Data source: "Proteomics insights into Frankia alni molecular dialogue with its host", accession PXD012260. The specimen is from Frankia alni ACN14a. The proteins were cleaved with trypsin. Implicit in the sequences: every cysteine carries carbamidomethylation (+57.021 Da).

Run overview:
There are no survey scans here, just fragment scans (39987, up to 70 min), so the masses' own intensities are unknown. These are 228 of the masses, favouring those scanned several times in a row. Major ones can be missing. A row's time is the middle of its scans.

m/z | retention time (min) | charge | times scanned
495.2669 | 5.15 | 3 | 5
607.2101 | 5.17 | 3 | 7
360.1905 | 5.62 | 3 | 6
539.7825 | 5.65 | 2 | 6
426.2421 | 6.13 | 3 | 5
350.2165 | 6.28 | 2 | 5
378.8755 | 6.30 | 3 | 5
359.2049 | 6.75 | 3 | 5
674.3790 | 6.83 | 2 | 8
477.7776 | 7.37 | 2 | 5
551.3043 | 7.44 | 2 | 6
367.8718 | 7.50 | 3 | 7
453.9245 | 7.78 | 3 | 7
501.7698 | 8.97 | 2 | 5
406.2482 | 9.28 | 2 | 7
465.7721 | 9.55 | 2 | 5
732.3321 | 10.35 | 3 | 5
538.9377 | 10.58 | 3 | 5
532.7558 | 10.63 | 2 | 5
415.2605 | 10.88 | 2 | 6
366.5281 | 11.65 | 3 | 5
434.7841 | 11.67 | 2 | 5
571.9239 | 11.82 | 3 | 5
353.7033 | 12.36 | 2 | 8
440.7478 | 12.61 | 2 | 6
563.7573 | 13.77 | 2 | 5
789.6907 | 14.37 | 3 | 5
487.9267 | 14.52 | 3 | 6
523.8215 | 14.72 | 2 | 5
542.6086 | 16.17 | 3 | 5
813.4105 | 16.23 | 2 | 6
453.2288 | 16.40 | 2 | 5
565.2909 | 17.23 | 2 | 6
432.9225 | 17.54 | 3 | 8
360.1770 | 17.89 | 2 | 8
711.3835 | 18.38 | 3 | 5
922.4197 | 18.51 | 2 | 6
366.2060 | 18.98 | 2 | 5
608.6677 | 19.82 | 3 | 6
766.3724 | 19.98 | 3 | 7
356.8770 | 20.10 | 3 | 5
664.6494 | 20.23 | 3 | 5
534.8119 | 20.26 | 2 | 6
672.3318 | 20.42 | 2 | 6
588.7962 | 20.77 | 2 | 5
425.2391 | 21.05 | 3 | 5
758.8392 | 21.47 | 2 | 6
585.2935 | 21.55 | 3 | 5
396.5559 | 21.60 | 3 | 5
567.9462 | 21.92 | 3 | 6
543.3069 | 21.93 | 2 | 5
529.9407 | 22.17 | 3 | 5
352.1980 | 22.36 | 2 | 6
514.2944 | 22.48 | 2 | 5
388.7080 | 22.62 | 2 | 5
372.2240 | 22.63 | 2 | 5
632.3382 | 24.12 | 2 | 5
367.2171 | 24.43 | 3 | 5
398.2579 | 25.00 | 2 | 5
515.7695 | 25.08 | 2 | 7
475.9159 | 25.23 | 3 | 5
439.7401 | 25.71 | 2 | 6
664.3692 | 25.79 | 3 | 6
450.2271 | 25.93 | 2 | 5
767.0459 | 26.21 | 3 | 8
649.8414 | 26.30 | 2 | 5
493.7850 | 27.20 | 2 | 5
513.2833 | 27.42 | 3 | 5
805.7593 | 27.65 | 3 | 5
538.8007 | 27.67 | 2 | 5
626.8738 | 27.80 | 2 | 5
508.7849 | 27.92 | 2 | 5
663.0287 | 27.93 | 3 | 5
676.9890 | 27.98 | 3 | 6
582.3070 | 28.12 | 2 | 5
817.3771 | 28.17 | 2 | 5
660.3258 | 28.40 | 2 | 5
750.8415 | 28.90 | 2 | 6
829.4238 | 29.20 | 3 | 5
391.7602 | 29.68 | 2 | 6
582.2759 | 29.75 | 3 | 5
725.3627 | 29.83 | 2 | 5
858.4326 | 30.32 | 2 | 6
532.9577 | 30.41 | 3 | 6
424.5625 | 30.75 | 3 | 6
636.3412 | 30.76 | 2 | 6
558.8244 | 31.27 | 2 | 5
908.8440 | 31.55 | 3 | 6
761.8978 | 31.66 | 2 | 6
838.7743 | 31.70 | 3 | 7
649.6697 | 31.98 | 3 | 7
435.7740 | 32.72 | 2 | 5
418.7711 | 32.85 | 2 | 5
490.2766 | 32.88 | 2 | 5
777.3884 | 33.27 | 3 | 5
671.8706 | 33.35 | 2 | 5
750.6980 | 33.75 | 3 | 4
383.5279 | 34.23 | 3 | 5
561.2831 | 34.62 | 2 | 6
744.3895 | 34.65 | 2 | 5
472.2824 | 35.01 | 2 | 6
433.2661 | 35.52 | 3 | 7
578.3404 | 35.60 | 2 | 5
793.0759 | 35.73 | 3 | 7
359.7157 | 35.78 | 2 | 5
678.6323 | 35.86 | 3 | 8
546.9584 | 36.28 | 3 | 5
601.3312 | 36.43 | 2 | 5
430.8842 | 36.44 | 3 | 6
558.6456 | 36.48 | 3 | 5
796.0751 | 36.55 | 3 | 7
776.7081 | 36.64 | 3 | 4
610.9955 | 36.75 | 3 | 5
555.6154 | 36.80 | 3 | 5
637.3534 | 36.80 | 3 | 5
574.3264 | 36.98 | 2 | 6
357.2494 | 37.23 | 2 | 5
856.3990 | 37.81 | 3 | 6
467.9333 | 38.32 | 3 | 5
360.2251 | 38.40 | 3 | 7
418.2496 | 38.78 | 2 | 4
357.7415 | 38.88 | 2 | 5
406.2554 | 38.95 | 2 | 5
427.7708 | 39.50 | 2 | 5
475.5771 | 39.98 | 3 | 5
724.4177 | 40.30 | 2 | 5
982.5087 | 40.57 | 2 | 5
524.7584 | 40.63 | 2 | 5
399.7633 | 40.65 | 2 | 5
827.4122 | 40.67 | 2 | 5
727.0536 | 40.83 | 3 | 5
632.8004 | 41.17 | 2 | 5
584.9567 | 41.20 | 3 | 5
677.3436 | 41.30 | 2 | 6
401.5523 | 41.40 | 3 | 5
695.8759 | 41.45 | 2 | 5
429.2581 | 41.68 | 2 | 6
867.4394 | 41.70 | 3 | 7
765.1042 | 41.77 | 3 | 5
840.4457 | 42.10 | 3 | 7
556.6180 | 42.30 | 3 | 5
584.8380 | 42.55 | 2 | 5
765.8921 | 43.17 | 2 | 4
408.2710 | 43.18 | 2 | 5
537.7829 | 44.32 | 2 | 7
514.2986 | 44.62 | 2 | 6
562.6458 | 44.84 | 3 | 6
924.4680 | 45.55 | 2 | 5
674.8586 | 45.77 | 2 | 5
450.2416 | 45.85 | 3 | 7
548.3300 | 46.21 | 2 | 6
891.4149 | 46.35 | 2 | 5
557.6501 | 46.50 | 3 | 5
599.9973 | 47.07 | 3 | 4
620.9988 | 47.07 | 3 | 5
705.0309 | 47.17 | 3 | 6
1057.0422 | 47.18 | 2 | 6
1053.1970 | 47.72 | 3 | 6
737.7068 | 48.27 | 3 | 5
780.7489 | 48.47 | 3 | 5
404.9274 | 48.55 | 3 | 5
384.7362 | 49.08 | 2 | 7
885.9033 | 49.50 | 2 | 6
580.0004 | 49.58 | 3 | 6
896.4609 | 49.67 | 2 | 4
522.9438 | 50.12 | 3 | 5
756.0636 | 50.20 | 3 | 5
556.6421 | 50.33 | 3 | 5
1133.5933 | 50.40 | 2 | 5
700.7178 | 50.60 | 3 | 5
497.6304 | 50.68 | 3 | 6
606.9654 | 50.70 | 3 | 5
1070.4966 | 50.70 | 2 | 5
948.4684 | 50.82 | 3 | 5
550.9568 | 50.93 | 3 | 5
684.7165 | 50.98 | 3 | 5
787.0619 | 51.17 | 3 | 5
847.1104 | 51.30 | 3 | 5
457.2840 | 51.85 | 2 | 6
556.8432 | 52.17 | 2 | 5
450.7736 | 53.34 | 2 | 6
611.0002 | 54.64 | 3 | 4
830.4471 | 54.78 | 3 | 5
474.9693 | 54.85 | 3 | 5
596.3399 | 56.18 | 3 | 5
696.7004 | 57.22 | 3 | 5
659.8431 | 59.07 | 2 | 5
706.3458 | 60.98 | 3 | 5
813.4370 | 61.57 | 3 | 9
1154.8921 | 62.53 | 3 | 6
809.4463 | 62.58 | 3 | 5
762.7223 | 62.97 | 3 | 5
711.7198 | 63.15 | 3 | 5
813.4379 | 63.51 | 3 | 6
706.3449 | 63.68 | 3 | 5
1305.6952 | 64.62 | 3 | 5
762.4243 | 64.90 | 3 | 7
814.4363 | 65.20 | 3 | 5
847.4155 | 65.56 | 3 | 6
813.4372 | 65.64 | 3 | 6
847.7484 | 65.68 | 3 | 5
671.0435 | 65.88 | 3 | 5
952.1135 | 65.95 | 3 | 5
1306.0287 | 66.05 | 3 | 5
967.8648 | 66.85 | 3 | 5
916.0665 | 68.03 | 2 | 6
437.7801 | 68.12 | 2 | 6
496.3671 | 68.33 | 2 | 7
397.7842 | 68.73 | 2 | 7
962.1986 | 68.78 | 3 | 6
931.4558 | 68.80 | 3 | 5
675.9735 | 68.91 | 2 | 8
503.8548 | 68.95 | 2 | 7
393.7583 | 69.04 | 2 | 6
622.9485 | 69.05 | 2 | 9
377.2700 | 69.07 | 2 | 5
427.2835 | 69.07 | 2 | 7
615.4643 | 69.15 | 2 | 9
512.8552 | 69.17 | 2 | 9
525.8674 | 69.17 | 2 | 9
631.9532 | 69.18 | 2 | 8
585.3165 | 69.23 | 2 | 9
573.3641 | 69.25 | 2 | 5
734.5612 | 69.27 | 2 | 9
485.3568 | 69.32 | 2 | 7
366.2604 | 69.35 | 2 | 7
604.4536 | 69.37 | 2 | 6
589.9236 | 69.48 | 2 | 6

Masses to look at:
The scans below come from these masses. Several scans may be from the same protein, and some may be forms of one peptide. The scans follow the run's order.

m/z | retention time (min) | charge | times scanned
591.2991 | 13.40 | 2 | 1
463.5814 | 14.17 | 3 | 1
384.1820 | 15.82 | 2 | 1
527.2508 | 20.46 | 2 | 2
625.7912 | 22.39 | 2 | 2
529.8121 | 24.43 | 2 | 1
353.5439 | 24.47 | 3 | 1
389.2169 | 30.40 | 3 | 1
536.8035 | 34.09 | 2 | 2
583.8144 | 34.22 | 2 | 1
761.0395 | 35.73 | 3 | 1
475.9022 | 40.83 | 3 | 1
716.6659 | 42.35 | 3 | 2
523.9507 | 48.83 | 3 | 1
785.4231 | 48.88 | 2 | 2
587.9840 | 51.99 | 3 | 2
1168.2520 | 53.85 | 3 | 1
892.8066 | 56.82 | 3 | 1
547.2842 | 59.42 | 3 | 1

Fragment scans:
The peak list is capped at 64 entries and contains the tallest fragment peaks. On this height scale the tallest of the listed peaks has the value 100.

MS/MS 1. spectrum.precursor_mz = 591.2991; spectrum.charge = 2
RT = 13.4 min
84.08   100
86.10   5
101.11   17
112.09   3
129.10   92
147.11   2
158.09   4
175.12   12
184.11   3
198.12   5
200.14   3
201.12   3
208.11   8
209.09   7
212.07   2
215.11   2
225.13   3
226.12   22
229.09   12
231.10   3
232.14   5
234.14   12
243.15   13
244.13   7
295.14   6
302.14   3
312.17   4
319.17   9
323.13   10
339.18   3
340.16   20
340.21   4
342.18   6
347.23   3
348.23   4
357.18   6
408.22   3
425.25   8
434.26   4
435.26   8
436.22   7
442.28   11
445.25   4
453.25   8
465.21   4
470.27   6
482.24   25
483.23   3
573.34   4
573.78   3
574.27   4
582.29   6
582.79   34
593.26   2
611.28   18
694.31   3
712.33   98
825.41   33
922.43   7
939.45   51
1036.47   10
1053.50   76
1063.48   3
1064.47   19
Peptide call: KNNITEYSGR (firm)
Protein: Dihydrolipoyl dehydrogenase (lpd, Q0RJR2)
Ions assigned: 175.12 [y1 +R] | 232.14 [y2 +G] | 319.17 [y3 +S] | 482.24 [y4 +Y] | 611.28 [y5 +E] | 712.33 [y6 +T] | 825.41 [y7 +I] | 939.45 [y8 +N] | 1053.50 [y9 +N] | 243.15 [b2 +KN] | 357.18 [b3 +N] | 470.27 [b4 +I] | 158.09 [y1-NH3] | 215.11 [y2-NH3] | 302.14 [y3-NH3] | 465.21 [y4-NH3] | 593.26 [y5-H2O] | 694.31 [y6-H2O] | 922.43 [y8-NH3] | 1036.47 [y9-NH3] | 225.13 [b2-H2O] | 226.12 [b2-NH3] | 339.18 [b3-H2O] | 340.16 [b3-NH3] | 453.25 [b4-NH3] | 101.11 [a1] | 442.28 [a4] | 582.29 [p-H2O(2+)] | 582.79 [p-NH3(2+)] | 229.09 [internal-NN] | 231.10 [internal-TE] | 342.18 [internal-NNI] | 84.08 [imm K-NH3] | 86.10 [imm L/I] | 112.09 [imm R-NH3]

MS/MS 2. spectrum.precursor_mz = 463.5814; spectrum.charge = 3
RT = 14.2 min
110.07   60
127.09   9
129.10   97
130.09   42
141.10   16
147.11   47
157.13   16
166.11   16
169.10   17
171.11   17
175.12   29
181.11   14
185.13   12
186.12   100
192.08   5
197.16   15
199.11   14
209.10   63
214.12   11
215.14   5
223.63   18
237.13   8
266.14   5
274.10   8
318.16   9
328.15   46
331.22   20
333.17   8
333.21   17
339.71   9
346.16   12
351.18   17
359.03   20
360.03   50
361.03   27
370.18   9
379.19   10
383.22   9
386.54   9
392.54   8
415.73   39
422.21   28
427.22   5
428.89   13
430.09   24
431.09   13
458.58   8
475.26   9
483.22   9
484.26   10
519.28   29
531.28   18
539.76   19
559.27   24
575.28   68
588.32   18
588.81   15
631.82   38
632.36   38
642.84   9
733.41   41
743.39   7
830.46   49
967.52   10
Peptide call: NVHAHPTLGESVK (firm)
Protein: Dihydrolipoyl dehydrogenase (lpd, Q0RJR2)
Ions assigned: 147.11 [y1 +K] | 333.21 [y3 +SV] | 519.28 [y5 +GE] | 632.36 [y6 +L] | 733.41 [y7 +T] | 830.46 [y8 +P] | 415.73 [y8(2+)] | 967.52 [y9 +H] | 484.26 [y9(2+)] | 588.32 [y11(2+) +HA] | 392.54 [y11(3+)] | 214.12 [b2 +NV] | 351.18 [b3 +H] | 422.21 [b4 +A] | 559.27 [b5 +H] | 379.19 [b7(2+) +PT] | 129.10 [y1-H2O] | 130.09 [y1-NH3] | 475.26 [y9-H2O(2+)] | 333.17 [b3-H2O] | 370.18 [b7-H2O(2+)] | 427.22 [b8-NH3(2+)] | 186.12 [a2] | 531.28 [a5] | 171.11 [internal-LG] | 181.11 [internal-HA-CO] | 199.11 [internal-PT] | 209.10 [internal-HA] | 215.14 [internal-TL] | 237.13 [internal-VH] | 274.10 [internal-GES] | 346.16 [internal-HAH] | 110.07 [imm H]

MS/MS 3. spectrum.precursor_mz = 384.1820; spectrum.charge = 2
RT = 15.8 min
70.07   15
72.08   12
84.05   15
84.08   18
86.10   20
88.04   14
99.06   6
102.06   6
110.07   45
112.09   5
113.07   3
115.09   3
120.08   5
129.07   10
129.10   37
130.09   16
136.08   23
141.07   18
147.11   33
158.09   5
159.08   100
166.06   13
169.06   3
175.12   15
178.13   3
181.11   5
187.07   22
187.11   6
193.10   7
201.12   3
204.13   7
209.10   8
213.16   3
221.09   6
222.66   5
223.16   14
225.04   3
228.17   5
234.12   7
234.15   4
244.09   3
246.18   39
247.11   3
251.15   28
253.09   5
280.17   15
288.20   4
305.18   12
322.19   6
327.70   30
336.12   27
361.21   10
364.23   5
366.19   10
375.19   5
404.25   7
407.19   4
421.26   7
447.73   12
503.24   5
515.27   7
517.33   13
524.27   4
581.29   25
Peptide call: DAGYDVK (firm)
Protein: Dihydrolipoyl dehydrogenase (lpd, Q0RJR2)
Ions assigned: 147.11 [y1 +K] | 246.18 [y2 +V] | 361.21 [y3 +D] | 524.27 [y4 +Y] | 581.29 [y5 +G] | 187.07 [b2 +DA] | 244.09 [b3 +G] | 129.10 [y1-H2O] | 130.09 [y1-NH3] | 228.17 [y2-H2O] | 169.06 [b2-H2O] | 88.04 [a1] | 159.08 [a2] | 336.12 [internal-GYD] | 72.08 [imm V] | 84.08 [imm K-NH3] | 136.08 [imm Y]

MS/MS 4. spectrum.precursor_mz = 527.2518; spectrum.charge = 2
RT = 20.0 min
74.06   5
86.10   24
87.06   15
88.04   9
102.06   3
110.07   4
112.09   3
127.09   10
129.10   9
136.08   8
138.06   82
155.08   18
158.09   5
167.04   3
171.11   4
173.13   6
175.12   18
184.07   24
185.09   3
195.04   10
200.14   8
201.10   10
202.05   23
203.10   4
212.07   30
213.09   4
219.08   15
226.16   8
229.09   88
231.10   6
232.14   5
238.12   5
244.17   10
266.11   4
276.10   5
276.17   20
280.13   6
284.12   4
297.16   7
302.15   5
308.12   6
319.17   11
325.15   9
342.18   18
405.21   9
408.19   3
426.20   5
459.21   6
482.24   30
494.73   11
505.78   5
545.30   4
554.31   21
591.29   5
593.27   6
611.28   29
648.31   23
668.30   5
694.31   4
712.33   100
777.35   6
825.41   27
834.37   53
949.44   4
Relative to scan 1, this peptide measures about 128.09 Da lighter. Recurring here: scan 1's y1, y2, y3, y4, y5, y6 and y7. Moved by the same mass: that scan's b3 to 229.09 (b2 here), b4 to 342.18 (b3 here).
Peptide call: NNITEYSGR (firm)
Protein: Dihydrolipoyl dehydrogenase (lpd, Q0RJR2)
Ions assigned: 175.12 [y1 +R] | 232.14 [y2 +G] | 319.17 [y3 +S] | 482.24 [y4 +Y] | 611.28 [y5 +E] | 712.33 [y6 +T] | 825.41 [y7 +I] | 229.09 [b2 +NN] | 342.18 [b3 +I] | 158.09 [y1-NH3] | 302.15 [y3-NH3] | 593.27 [y5-H2O] | 694.31 [y6-H2O] | 212.07 [b2-NH3] | 325.15 [b3-NH3] | 426.20 [b4-NH3] | 87.06 [a1] | 201.10 [a2] | 203.10 [internal-TE-CO] | 213.09 [internal-TE-H2O] | 231.10 [internal-TE] | 308.12 [internal-YSG] | 74.06 [imm T] | 86.10 [imm L/I] | 102.06 [imm E] | 112.09 [imm R-NH3] | 136.08 [imm Y]
Probably mixed in: AM(+15.99)GEGWETR (2+, m/z 526.73): 219.08 [b2] | 276.10 [b3] | 276.17 [y2] | 405.21 [y3] | 591.29 [y4] | 648.31 [y5] | 777.35 [y6] | 834.37 [y7]

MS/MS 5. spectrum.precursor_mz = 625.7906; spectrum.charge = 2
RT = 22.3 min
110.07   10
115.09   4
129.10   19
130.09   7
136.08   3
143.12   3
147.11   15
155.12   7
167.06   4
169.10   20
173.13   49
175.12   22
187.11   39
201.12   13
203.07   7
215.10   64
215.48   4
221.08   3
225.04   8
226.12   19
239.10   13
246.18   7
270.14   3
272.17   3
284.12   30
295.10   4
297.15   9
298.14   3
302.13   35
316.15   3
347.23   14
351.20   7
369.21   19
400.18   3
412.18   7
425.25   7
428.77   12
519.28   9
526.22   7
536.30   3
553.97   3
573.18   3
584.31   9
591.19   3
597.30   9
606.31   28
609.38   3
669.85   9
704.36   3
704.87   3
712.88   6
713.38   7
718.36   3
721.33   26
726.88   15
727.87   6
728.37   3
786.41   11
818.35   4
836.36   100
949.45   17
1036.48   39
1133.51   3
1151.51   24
Peptide call: VDSIDDSGDTVK (firm)
Protein: Dihydrolipoyl dehydrogenase (lpd, Q0RJR2)
Ions assigned: 147.11 [y1 +K] | 246.18 [y2 +V] | 347.23 [y3 +T] | 519.28 [y5 +GD] | 606.31 [y6 +S] | 721.33 [y7 +D] | 836.36 [y8 +D] | 949.45 [y9 +I] | 1036.48 [y10 +S] | 1151.51 [y11 +D] | 215.10 [b2 +VD] | 302.13 [b3 +S] | 129.10 [y1-H2O] | 130.09 [y1-NH3] | 818.35 [y8-H2O] | 1133.51 [y11-H2O] | 284.12 [b3-H2O] | 187.11 [a2] | 173.13 [internal-SI-CO] | 201.12 [internal-SI] | 203.07 [internal-DS] | 298.14 [internal-DSI-H2O] | 316.15 [internal-DSI]

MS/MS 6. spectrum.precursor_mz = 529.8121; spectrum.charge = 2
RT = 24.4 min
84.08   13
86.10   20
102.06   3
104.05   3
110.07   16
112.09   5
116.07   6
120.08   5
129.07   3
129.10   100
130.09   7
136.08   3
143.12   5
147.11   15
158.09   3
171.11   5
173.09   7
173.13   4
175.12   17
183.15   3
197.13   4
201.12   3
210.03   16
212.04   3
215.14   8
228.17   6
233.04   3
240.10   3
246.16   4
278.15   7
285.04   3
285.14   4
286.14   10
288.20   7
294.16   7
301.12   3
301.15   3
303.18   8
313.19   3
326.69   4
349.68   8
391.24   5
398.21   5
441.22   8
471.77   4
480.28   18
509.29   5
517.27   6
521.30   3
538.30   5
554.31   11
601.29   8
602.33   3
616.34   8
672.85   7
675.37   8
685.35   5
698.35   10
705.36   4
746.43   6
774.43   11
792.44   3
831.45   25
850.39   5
Peptide call: VKGVHFLMK (firm)
Protein: Dihydrolipoyl dehydrogenase (lpd, Q0RJR2)
Ions assigned: 147.11 [y1 +K] | 278.15 [y2 +M] | 391.24 [y3 +L] | 538.30 [y4 +F] | 675.37 [y5 +H] | 774.43 [y6 +V] | 831.45 [y7 +G] | 480.28 [y8(2+) +K] | 228.17 [b2 +VK] | 129.10 [y1-H2O] | 130.09 [y1-NH3] | 471.77 [y8-NH3(2+)] | 521.30 [p-NH3(2+)] | 294.16 [internal-GVH] | 441.22 [internal-GVHF] | 84.08 [imm K-NH3] | 86.10 [imm L/I] | 104.05 [imm M] | 110.07 [imm H] | 120.08 [imm F]

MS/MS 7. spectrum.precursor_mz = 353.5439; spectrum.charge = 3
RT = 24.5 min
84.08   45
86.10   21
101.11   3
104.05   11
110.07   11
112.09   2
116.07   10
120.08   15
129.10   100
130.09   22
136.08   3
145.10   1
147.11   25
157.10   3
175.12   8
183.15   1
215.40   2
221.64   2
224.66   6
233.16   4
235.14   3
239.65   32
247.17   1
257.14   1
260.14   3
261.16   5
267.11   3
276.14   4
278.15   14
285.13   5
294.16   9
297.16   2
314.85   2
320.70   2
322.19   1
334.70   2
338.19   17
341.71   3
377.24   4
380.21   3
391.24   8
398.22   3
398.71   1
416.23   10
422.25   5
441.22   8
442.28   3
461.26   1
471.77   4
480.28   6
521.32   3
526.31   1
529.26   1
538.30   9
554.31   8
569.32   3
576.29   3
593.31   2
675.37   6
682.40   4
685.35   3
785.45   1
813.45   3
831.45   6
The same neutral mass as scan 6, at another charge and at about the same time. The peaks in common include that scan's y1, y2, y3, y4, y5, y7 and y8(2+).
Peptide call: VKGVHFLMK (firm)
Protein: Dihydrolipoyl dehydrogenase (lpd, Q0RJR2)
Ions assigned: 147.11 [y1 +K] | 278.15 [y2 +M] | 391.24 [y3 +L] | 538.30 [y4 +F] | 675.37 [y5 +H] | 338.19 [y5(2+)] | 831.45 [y7 +GV] | 416.23 [y7(2+)] | 480.28 [y8(2+) +K] | 521.32 [b5] | 261.16 [b5(2+)] | 334.70 [b6(2+) +F] | 129.10 [y1-H2O] | 130.09 [y1-NH3] | 260.14 [y2-H2O] | 471.77 [y8-NH3(2+)] | 294.16 [internal-GVH] | 398.22 [internal-HFL] | 422.25 [internal-KGVH] | 441.22 [internal-GVHF] | 529.26 [internal-HFLM] | 84.08 [imm K-NH3] | 86.10 [imm L/I] | 101.11 [imm K] | 104.05 [imm M] | 110.07 [imm H] | 120.08 [imm F]

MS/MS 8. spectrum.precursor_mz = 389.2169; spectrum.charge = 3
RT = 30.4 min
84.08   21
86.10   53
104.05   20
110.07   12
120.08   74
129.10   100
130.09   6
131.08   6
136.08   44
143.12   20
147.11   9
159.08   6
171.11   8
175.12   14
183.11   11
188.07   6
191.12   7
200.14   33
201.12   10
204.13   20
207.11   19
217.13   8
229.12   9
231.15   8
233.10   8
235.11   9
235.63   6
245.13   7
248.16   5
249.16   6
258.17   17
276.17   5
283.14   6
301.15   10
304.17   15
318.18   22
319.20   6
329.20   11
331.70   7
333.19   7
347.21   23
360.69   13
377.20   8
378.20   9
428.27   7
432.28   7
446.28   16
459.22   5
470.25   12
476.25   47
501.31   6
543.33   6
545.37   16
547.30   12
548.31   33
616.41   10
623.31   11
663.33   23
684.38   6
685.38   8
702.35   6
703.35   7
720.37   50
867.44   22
Peptide call: VAKFPFSANGK (firm)
Protein: Dihydrolipoyl dehydrogenase (lpd, Q0RJR2)
Ions assigned: 147.11 [y1 +K] | 204.13 [y2 +G] | 318.18 [y3 +N] | 476.25 [y5 +SA] | 623.31 [y6 +F] | 720.37 [y7 +P] | 360.69 [y7(2+)] | 867.44 [y8 +F] | 171.11 [b2 +VA] | 446.28 [b4 +KF] | 543.33 [b5 +P] | 129.10 [y1-H2O] | 130.09 [y1-NH3] | 301.15 [y3-NH3] | 459.22 [y5-NH3] | 702.35 [y7-H2O] | 703.35 [y7-NH3] | 428.27 [b4-H2O] | 143.12 [a2] | 347.21 [internal-AKF] | 84.08 [imm K-NH3] | 120.08 [imm F]

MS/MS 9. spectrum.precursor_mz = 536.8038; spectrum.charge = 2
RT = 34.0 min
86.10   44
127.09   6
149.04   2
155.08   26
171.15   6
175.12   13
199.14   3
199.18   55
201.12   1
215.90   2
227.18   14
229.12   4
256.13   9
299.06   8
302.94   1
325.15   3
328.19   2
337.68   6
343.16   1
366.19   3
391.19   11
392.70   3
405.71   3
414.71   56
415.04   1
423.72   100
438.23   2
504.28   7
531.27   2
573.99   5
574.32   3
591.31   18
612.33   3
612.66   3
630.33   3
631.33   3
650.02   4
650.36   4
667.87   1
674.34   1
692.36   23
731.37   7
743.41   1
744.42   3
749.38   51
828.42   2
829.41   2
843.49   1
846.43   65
Peptide call: LLPGTSLSER (firm)
Protein: Dihydrolipoyl dehydrogenase (lpd, Q0RJR2)
Ions assigned: 175.12 [y1 +R] | 391.19 [y3 +SE] | 504.28 [y4 +L] | 591.31 [y5 +S] | 692.36 [y6 +T] | 749.38 [y7 +G] | 846.43 [y8 +P] | 423.72 [y8(2+)] | 227.18 [b2 +LL] | 674.34 [y6-H2O] | 337.68 [y6-H2O(2+)] | 731.37 [y7-H2O] | 366.19 [y7-H2O(2+)] | 828.42 [y8-H2O] | 829.41 [y8-NH3] | 414.71 [y8-H2O(2+)] | 199.18 [a2] | 127.09 [internal-PG-CO] | 155.08 [internal-PG] | 201.12 [internal-SL] | 256.13 [internal-PGT] | 343.16 [internal-PGTS] | 86.10 [imm L/I]

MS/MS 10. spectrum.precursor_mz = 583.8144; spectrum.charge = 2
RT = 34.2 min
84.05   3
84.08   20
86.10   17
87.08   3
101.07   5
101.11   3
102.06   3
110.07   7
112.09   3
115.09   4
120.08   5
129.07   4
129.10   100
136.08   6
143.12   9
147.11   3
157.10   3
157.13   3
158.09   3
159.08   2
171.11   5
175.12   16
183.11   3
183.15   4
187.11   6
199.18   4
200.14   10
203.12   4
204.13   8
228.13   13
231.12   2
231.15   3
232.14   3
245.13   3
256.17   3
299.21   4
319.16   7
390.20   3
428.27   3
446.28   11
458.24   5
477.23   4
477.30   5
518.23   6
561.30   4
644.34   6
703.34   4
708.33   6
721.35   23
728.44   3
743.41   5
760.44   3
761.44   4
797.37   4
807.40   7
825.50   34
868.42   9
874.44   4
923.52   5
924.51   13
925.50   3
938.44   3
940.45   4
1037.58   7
Compared with scan 8, this peptide measures about 0.99 Da heavier. Shared peaks include scan 8's b2, b4, y1 and y2. Shifted by that mass: scan 8's y3 to 319.16, y5 to 477.23, y7 to 721.35, y8 to 868.42.
Peptide call: VAKFPFSAN(+0.98)GK (firm)
Protein: Dihydrolipoyl dehydrogenase (lpd, Q0RJR2)
Ions assigned: 147.11 [y1 +K] | 204.13 [y2 +G] | 319.16 [y3 +N(+0.98)] | 390.20 [y4 +A] | 477.23 [y5 +S] | 721.35 [y7 +PF] | 868.42 [y8 +F] | 171.11 [b2 +VA] | 299.21 [b3 +K] | 446.28 [b4 +F] | 129.10 [y1-H2O] | 187.11 [y2-NH3] | 703.34 [y7-H2O] | 428.27 [b4-H2O] | 143.12 [a2] | 518.23 [internal-PFSAN(+0.98)] | 84.08 [imm K-NH3] | 101.11 [imm K] | 120.08 [imm F]

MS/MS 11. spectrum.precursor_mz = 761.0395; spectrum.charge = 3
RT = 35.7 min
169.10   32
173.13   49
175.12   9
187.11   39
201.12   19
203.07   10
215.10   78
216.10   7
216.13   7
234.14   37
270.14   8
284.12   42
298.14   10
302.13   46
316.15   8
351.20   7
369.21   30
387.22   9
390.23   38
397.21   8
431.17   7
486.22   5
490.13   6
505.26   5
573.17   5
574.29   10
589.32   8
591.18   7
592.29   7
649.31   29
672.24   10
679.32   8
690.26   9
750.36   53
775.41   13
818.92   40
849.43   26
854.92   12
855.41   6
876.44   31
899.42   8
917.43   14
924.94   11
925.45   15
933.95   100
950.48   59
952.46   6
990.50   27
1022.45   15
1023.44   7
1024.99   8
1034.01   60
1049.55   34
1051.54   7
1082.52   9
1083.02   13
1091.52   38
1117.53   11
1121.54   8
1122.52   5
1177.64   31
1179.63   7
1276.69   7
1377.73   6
Compared with scan 5, the neutral mass is about 1030.53 Da heavier. The peaks in common include scan 5's b2 and b3. Moved by the same mass: scan 5's y1 to 1177.64 (y12 here).
Peptide call: VDSIDDSGDTVKVTVTGSDGVSK (firm)
Protein: Dihydrolipoyl dehydrogenase (lpd, Q0RJR2)
Ions assigned: 234.14 [y2 +SK] | 390.23 [y4 +GV] | 592.29 [y6 +SD] | 649.31 [y7 +G] | 750.36 [y8 +T] | 849.43 [y9 +V] | 950.48 [y10 +T] | 1049.55 [y11 +V] | 1177.64 [y12 +K] | 589.32 [y12(2+)] | 775.41 [y16(2+)] | 818.92 [y17(2+) +S] | 876.44 [y18(2+) +D] | 933.95 [y19(2+) +D] | 990.50 [y20(2+) +I] | 1034.01 [y21(2+) +S] | 1091.52 [y22(2+) +D] | 215.10 [b2 +VD] | 302.13 [b3 +S] | 216.13 [y2-H2O] | 924.94 [y19-H2O(2+)] | 1024.99 [y21-H2O(2+)] | 1082.52 [y22-H2O(2+)] | 284.12 [b3-H2O] | 397.21 [b4-H2O] | 187.11 [a2] | 173.13 [internal-SI-CO] | 201.12 [internal-SI] | 203.07 [internal-DS] | 298.14 [internal-DSI-H2O] | 316.15 [internal-DSI] | 431.17 [internal-DSID] | 216.10 [b2 isotope] | 925.45 [y19-H2O(2+) isotope] | 1083.02 [y22-H2O(2+) isotope]

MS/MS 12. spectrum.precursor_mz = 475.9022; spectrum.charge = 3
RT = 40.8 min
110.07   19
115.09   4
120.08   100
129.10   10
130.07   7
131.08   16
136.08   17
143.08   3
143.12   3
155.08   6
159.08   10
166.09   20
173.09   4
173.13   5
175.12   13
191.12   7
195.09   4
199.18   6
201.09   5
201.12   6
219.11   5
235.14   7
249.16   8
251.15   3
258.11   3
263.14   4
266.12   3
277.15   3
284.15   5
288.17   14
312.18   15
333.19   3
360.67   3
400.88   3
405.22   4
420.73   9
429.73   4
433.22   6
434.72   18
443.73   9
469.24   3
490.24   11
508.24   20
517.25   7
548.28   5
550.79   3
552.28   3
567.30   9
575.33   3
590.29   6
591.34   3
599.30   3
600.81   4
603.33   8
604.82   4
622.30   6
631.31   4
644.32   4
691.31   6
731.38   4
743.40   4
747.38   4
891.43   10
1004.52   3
Peptide call: EALHGLAGHM(+15.99)INF (good)
Protein: Dihydrolipoyl dehydrogenase (lpd, Q0RJR2)
Ions assigned: 166.09 [y1 +F] | 201.09 [b2 +EA] | 443.73 [b9(2+)] | 517.25 [b10(2+) +M(+15.99)] | 433.22 [b4-H2O] | 490.24 [b5-H2O] | 603.33 [b6-H2O] | 731.38 [b8-H2O] | 434.72 [b9-H2O(2+)] | 622.30 [b12-NH3(2+)] | 173.09 [a2] | 195.09 [internal-HG] | 251.15 [internal-LH] | 266.12 [internal-AGH] | 110.07 [imm H] | 120.08 [imm F]

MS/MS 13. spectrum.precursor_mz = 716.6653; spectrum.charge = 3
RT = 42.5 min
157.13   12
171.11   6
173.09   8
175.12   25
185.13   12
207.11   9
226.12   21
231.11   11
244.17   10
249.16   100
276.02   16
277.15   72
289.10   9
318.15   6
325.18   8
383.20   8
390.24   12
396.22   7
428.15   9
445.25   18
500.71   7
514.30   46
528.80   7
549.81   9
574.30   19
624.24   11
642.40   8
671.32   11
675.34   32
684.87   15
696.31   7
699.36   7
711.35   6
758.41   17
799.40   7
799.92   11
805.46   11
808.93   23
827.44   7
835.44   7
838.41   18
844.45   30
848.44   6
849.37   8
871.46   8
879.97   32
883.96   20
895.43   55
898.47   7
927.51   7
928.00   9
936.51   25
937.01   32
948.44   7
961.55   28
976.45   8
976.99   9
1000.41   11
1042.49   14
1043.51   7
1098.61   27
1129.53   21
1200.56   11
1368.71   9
Peptide call: ATYCQPQVASFGYTEAQAR (firm)
Protein: Dihydrolipoyl dehydrogenase (lpd, Q0RJR2)
Ions assigned: 175.12 [y1 +R] | 445.25 [y4 +AQA] | 574.30 [y5 +E] | 675.34 [y6 +T] | 838.41 [y7 +Y] | 895.43 [y8 +G] | 1042.49 [y9 +F] | 1129.53 [y10 +S] | 1200.56 [y11 +A] | 173.09 [b2 +AT] | 624.24 [b5 +YCQ] | 318.15 [b3-H2O] | 325.18 [internal-PQV] | 396.22 [internal-PQVA]
Probably mixed in: YLLAATFGNVHGVYKPGNVK (3+, m/z 716.72): 277.15 [b2] | 390.24 [b3] | 514.30 [y5] | 642.40 [y6] | 805.46 [y7] | 961.55 [y9] | 1098.61 [y10]

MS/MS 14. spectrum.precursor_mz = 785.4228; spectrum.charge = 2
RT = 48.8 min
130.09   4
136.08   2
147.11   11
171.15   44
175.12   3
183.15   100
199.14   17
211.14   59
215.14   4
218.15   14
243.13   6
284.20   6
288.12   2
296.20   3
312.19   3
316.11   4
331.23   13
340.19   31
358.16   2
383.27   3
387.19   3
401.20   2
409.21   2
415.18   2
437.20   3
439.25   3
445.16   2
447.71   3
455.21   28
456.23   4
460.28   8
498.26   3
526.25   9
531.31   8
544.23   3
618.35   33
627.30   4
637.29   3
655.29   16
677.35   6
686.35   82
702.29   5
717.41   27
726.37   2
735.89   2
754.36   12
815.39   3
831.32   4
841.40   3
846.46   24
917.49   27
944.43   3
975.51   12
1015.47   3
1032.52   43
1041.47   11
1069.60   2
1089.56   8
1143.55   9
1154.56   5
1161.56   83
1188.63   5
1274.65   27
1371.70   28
Peptide call: VVPLEDAEVSAELAK (firm)
Protein: Dihydrolipoyl dehydrogenase (lpd, Q0RJR2)
Ions assigned: 147.11 [y1 +K] | 218.15 [y2 +A] | 331.23 [y3 +L] | 460.28 [y4 +E] | 531.31 [y5 +A] | 618.35 [y6 +S] | 717.41 [y7 +V] | 846.46 [y8 +E] | 917.49 [y9 +A] | 1032.52 [y10 +D] | 1161.56 [y11 +E] | 1274.65 [y12 +L] | 1371.70 [y13 +P] | 686.35 [y13(2+)] | 735.89 [y14(2+) +V] | 199.14 [b2 +VV] | 296.20 [b3 +P] | 130.09 [y1-NH3] | 1143.55 [y11-H2O] | 677.35 [y13-H2O(2+)] | 171.15 [a2] | 183.15 [internal-PL-CO] | 211.14 [internal-PL] | 215.14 [internal-LE-CO] | 243.13 [internal-LE] | 288.12 [internal-SAE] | 316.11 [internal-EDA] | 340.19 [internal-PLE] | 358.16 [internal-LED] | 387.19 [internal-AEVS] | 401.20 [internal-SAEL] | 415.18 [internal-DAEV] | 439.25 [internal-VPLE] | 445.16 [internal-EDAE] | 455.21 [internal-PLED] | 526.25 [internal-PLEDA] | 655.29 [internal-PLEDAE]

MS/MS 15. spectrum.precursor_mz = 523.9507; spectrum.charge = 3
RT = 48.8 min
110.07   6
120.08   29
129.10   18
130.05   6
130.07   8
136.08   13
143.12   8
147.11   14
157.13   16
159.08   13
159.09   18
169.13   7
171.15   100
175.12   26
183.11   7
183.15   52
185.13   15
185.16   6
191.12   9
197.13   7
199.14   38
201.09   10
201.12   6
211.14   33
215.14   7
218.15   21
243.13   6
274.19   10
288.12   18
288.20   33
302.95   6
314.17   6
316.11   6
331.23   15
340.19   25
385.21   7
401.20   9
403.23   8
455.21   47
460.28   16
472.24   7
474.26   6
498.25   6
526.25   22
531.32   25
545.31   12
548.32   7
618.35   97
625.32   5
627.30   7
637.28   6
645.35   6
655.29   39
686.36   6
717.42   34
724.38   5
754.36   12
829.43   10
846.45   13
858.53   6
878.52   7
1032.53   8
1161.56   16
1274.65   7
Same neutral mass as scan 14, in a different charge state and at about the same time. Recurring here: scan 14's y5, y6, y7, y8, y10, y11, y12 and y13(2+).
Peptide call: VVPLEDAEVSAELAK (firm)
Protein: Dihydrolipoyl dehydrogenase (lpd, Q0RJR2)
Ions assigned: 147.11 [y1 +K] | 218.15 [y2 +A] | 331.23 [y3 +L] | 460.28 [y4 +E] | 531.32 [y5 +A] | 618.35 [y6 +S] | 717.42 [y7 +V] | 846.45 [y8 +E] | 1032.53 [y10 +DA] | 1161.56 [y11 +E] | 1274.65 [y12 +L] | 686.36 [y13(2+) +P] | 199.14 [b2 +VV] | 724.38 [b7] | 129.10 [y1-H2O] | 201.12 [y2-NH3] | 829.43 [y8-NH3] | 171.15 [a2] | 157.13 [internal-LA-CO] | 159.08 [internal-SA] | 169.13 [internal-VP-CO] | 183.15 [internal-PL-CO] | 185.13 [internal-LA] | 197.13 [internal-VP] | 201.09 [internal-AE] | 211.14 [internal-PL] | 215.14 [internal-LE-CO] | 243.13 [internal-LE] | 288.12 [internal-SAE] | 314.17 [internal-AEL] | 316.11 [internal-EDA] | 340.19 [internal-PLE] | 401.20 [internal-SAEL] | 455.21 [internal-PLED] | 526.25 [internal-PLEDA] | 655.29 [internal-PLEDAE]

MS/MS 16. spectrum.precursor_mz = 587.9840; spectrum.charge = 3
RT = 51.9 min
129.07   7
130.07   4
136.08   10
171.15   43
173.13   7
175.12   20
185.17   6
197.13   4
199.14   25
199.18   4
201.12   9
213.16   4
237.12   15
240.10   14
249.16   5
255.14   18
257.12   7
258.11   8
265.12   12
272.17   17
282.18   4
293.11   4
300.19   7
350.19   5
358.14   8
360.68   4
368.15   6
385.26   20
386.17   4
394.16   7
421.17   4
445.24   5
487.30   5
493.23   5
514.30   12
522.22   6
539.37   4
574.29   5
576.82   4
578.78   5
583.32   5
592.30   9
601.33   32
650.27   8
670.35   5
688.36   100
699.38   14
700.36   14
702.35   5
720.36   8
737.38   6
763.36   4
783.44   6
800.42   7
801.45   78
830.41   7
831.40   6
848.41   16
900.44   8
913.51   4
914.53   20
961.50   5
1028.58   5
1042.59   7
Peptide call: VVTYEQQILSSELPR (firm)
Protein: Dihydrolipoyl dehydrogenase (lpd, Q0RJR2)
Ions assigned: 175.12 [y1 +R] | 272.17 [y2 +P] | 385.26 [y3 +L] | 514.30 [y4 +E] | 601.33 [y5 +S] | 688.36 [y6 +S] | 801.45 [y7 +L] | 914.53 [y8 +I] | 1042.59 [y9 +Q] | 199.14 [b2 +VV] | 300.19 [b3 +T] | 592.30 [b5 +YE] | 720.36 [b6 +Q] | 848.41 [b7 +Q] | 961.50 [b8 +I] | 255.14 [y2-NH3] | 583.32 [y5-H2O] | 670.35 [y6-H2O] | 783.44 [y7-H2O] | 576.82 [y10-H2O(2+)] | 282.18 [b3-H2O] | 445.24 [b4-H2O] | 574.29 [b5-H2O] | 702.35 [b6-H2O] | 830.41 [b7-H2O] | 171.15 [a2] | 173.13 [internal-VT-CO] | 201.12 [internal-VT] | 237.12 [internal-TY-CO] | 240.10 [internal-EQ-H2O] | 257.12 [internal-QQ] | 258.11 [internal-EQ] | 265.12 [internal-TY] | 293.11 [internal-YE] | 368.15 [internal-EQQ-H2O] | 386.17 [internal-EQQ] | 394.16 [internal-TYE] | 421.17 [internal-YEQ] | 493.23 [internal-VTYE] | 522.22 [internal-TYEQ] | 136.08 [imm Y]

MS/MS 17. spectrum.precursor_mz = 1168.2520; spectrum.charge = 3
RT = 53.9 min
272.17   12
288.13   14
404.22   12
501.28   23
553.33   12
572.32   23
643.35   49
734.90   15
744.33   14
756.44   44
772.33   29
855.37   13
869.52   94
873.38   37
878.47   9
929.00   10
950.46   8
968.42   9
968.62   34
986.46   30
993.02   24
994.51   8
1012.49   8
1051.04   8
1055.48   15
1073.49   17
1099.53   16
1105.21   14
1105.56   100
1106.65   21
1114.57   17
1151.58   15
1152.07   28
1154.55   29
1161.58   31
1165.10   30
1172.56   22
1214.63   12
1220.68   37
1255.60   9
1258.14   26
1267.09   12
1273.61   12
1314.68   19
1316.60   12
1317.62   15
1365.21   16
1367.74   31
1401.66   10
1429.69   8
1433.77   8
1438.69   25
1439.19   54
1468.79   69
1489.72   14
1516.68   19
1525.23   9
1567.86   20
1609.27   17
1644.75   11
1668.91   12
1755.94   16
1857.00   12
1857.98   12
Peptide call: GTFVDDHTLSVTGADGATSTVTFDHVIIAAGATPR via the M+2 peak (firm)
Protein: Dihydrolipoyl dehydrogenase (lpd, Q0RJR2)
Ions assigned: 272.17 [y2 +PR] | 501.28 [y5 +GAT] | 572.32 [y6 +A] | 643.35 [y7 +A] | 756.44 [y8 +I] | 869.52 [y9 +I] | 553.33 [y11(2+) +HV] | 1220.68 [y12 +D] | 1367.74 [y13 +F] | 1468.79 [y14 +T] | 734.90 [y14(2+)] | 1567.86 [y15 +V] | 1668.91 [y16 +T] | 1755.94 [y17 +S] | 878.47 [y17(2+)] | 929.00 [y18(2+) +T] | 993.02 [y20(2+) +GA] | 1114.57 [y23(2+) +GAD] | 1165.10 [y24(2+) +T] | 1214.63 [y25(2+) +V] | 1258.14 [y26(2+) +S] | 1314.68 [y27(2+) +L] | 1365.21 [y28(2+) +T] | 772.33 [b7] | 873.38 [b8 +T] | 986.46 [b9 +L] | 1073.49 [b10 +S] | 1172.56 [b11 +V] | 1273.61 [b12 +T] | 1401.66 [b14 +GA] | 1516.68 [b15 +D] | 1644.75 [b17 +GA] | 1267.09 [b25(2+)] | 1316.60 [b26(2+) +V] | 1429.69 [b28(2+) +II] | 1105.56 [y23-H2O(2+)] | 288.13 [b3-H2O] | 855.37 [b8-H2O] | 1055.48 [b10-H2O] | 1154.55 [b11-H2O] | 1255.60 [b12-H2O] | 744.33 [a7] | 1161.58 [p-H2O(3+)]

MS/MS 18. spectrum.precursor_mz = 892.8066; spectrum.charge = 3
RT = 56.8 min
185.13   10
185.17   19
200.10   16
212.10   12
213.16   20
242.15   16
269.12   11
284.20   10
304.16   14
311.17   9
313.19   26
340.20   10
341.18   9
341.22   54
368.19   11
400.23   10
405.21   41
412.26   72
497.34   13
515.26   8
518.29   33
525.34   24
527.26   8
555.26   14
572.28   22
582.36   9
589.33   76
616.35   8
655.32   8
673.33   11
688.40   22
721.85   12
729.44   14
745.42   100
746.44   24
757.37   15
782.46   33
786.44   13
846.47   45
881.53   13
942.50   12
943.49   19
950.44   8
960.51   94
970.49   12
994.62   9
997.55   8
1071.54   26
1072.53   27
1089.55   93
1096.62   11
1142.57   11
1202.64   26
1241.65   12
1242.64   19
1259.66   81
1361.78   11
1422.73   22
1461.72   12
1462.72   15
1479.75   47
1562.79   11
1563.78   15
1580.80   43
Peptide call: VLQAIGFGPNVTGYGLENTGVALTER (firm)
Protein: Dihydrolipoyl dehydrogenase (lpd, Q0RJR2)
Ions assigned: 304.16 [y2 +ER] | 405.21 [y3 +T] | 518.29 [y4 +L] | 589.33 [y5 +A] | 688.40 [y6 +V] | 745.42 [y7 +G] | 846.47 [y8 +T] | 960.51 [y9 +N] | 1089.55 [y10 +E] | 1202.64 [y11 +L] | 1259.66 [y12 +G] | 1422.73 [y13 +Y] | 1479.75 [y14 +G] | 1580.80 [y15 +T] | 213.16 [b2 +VL] | 341.22 [b3 +Q] | 412.26 [b4 +A] | 525.34 [b5 +I] | 582.36 [b6 +G] | 997.55 [b10] | 1096.62 [b11 +V] | 942.50 [y9-H2O] | 943.49 [y9-NH3] | 1071.54 [y10-H2O] | 1072.53 [y10-NH3] | 1241.65 [y12-H2O] | 1242.64 [y12-NH3] | 1461.72 [y14-H2O] | 1462.72 [y14-NH3] | 1562.79 [y15-H2O] | 1563.78 [y15-NH3] | 185.17 [a2] | 497.34 [a5] | 185.13 [internal-AI] | 200.10 [internal-QA] | 212.10 [internal-PN] | 242.15 [internal-LQ] | 269.12 [internal-GPN] | 284.20 [internal-VAL] | 311.17 [internal-PNV] | 313.19 [internal-LQA] | 368.19 [internal-GPNV]

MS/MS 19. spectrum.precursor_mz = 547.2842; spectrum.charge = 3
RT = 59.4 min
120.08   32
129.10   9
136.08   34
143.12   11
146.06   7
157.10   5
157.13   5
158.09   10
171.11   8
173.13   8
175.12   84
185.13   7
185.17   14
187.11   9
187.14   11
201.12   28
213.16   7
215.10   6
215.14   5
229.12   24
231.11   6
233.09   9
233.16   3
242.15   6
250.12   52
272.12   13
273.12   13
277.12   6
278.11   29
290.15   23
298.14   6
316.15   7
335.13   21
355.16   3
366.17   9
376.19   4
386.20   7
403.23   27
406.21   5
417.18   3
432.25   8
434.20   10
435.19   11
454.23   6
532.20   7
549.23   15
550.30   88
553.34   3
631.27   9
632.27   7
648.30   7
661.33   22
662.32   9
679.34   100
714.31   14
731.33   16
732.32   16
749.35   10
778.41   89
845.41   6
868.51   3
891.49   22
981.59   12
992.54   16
Peptide call: NYGVDVTIVEFLDR (firm)
Protein: Dihydrolipoyl dehydrogenase (lpd, Q0RJR2)
Ions assigned: 175.12 [y1 +R] | 290.15 [y2 +D] | 403.23 [y3 +L] | 550.30 [y4 +F] | 679.34 [y5 +E] | 778.41 [y6 +V] | 891.49 [y7 +I] | 992.54 [y8 +T] | 278.11 [b2 +NY] | 335.13 [b3 +G] | 434.20 [b4 +V] | 549.23 [b5 +D] | 648.30 [b6 +V] | 749.35 [b7 +T] | 158.09 [y1-NH3] | 273.12 [y2-NH3] | 386.20 [y3-NH3] | 661.33 [y5-H2O] | 417.18 [b4-NH3] | 532.20 [b5-NH3] | 631.27 [b6-NH3] | 731.33 [b7-H2O] | 732.32 [b7-NH3] | 845.41 [b8-NH3] | 250.12 [a2] | 406.21 [a4] | 129.10 [internal-GV-CO] | 157.10 [internal-GV] | 173.13 [internal-VT-CO] | 185.17 [internal-IV-CO] | 187.11 [internal-VD-CO] | 187.14 [internal-TI-CO] | 201.12 [internal-VT] | 213.16 [internal-IV] | 215.10 [internal-VD] | 215.14 [internal-TI] | 229.12 [internal-VE] | 272.12 [internal-GVD] | 277.12 [internal-EF] | 298.14 [internal-DVT-H2O] | 316.15 [internal-DVT] | 376.19 [internal-VEF] | 435.19 [internal-YGVD] | 120.08 [imm F] | 136.08 [imm Y]

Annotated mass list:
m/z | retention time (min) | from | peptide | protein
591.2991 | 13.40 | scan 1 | KNNITEYSGR | lpd
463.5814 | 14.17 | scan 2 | NVHAHPTLGESVK | lpd
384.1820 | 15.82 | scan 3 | DAGYDVK | lpd
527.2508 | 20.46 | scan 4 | NNITEYSGR | lpd
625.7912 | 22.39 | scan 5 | VDSIDDSGDTVK | lpd
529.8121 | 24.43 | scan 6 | VKGVHFLMK | lpd
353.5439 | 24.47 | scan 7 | VKGVHFLMK | lpd
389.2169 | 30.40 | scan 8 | VAKFPFSANGK | lpd
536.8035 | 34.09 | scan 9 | LLPGTSLSER | lpd
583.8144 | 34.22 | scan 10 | VAKFPFSAN(+0.98)GK | lpd
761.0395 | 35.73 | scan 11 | VDSIDDSGDTVKVTVTGSDGVSK | lpd
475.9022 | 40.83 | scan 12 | EALHGLAGHM(+15.99)INF | lpd
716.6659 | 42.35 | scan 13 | ATYCQPQVASFGYTEAQAR | lpd
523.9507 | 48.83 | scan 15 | VVPLEDAEVSAELAK | lpd
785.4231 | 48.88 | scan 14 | VVPLEDAEVSAELAK | lpd
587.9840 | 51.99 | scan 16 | VVTYEQQILSSELPR | lpd
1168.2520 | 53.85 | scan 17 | GTFVDDHTLSVTGADGATSTVTFDHVIIAAGATPR via the M+2 peak | lpd
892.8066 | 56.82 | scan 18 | VLQAIGFGPNVTGYGLENTGVALTER | lpd
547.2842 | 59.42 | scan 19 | NYGVDVTIVEFLDR | lpd

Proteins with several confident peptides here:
- Scans 1, 2, 3, 4, 5, 6, 7, 8, 9, 10, 11, 12, 13, 14, 15, 16, 17, 18 and 19: 16 peptides of Dihydrolipoyl dehydrogenase (lpd, Q0RJR2). These scans cover residues 80-158, 178-206, 221-243, 250-275, 334-370 and 425-450 of its 450 residues.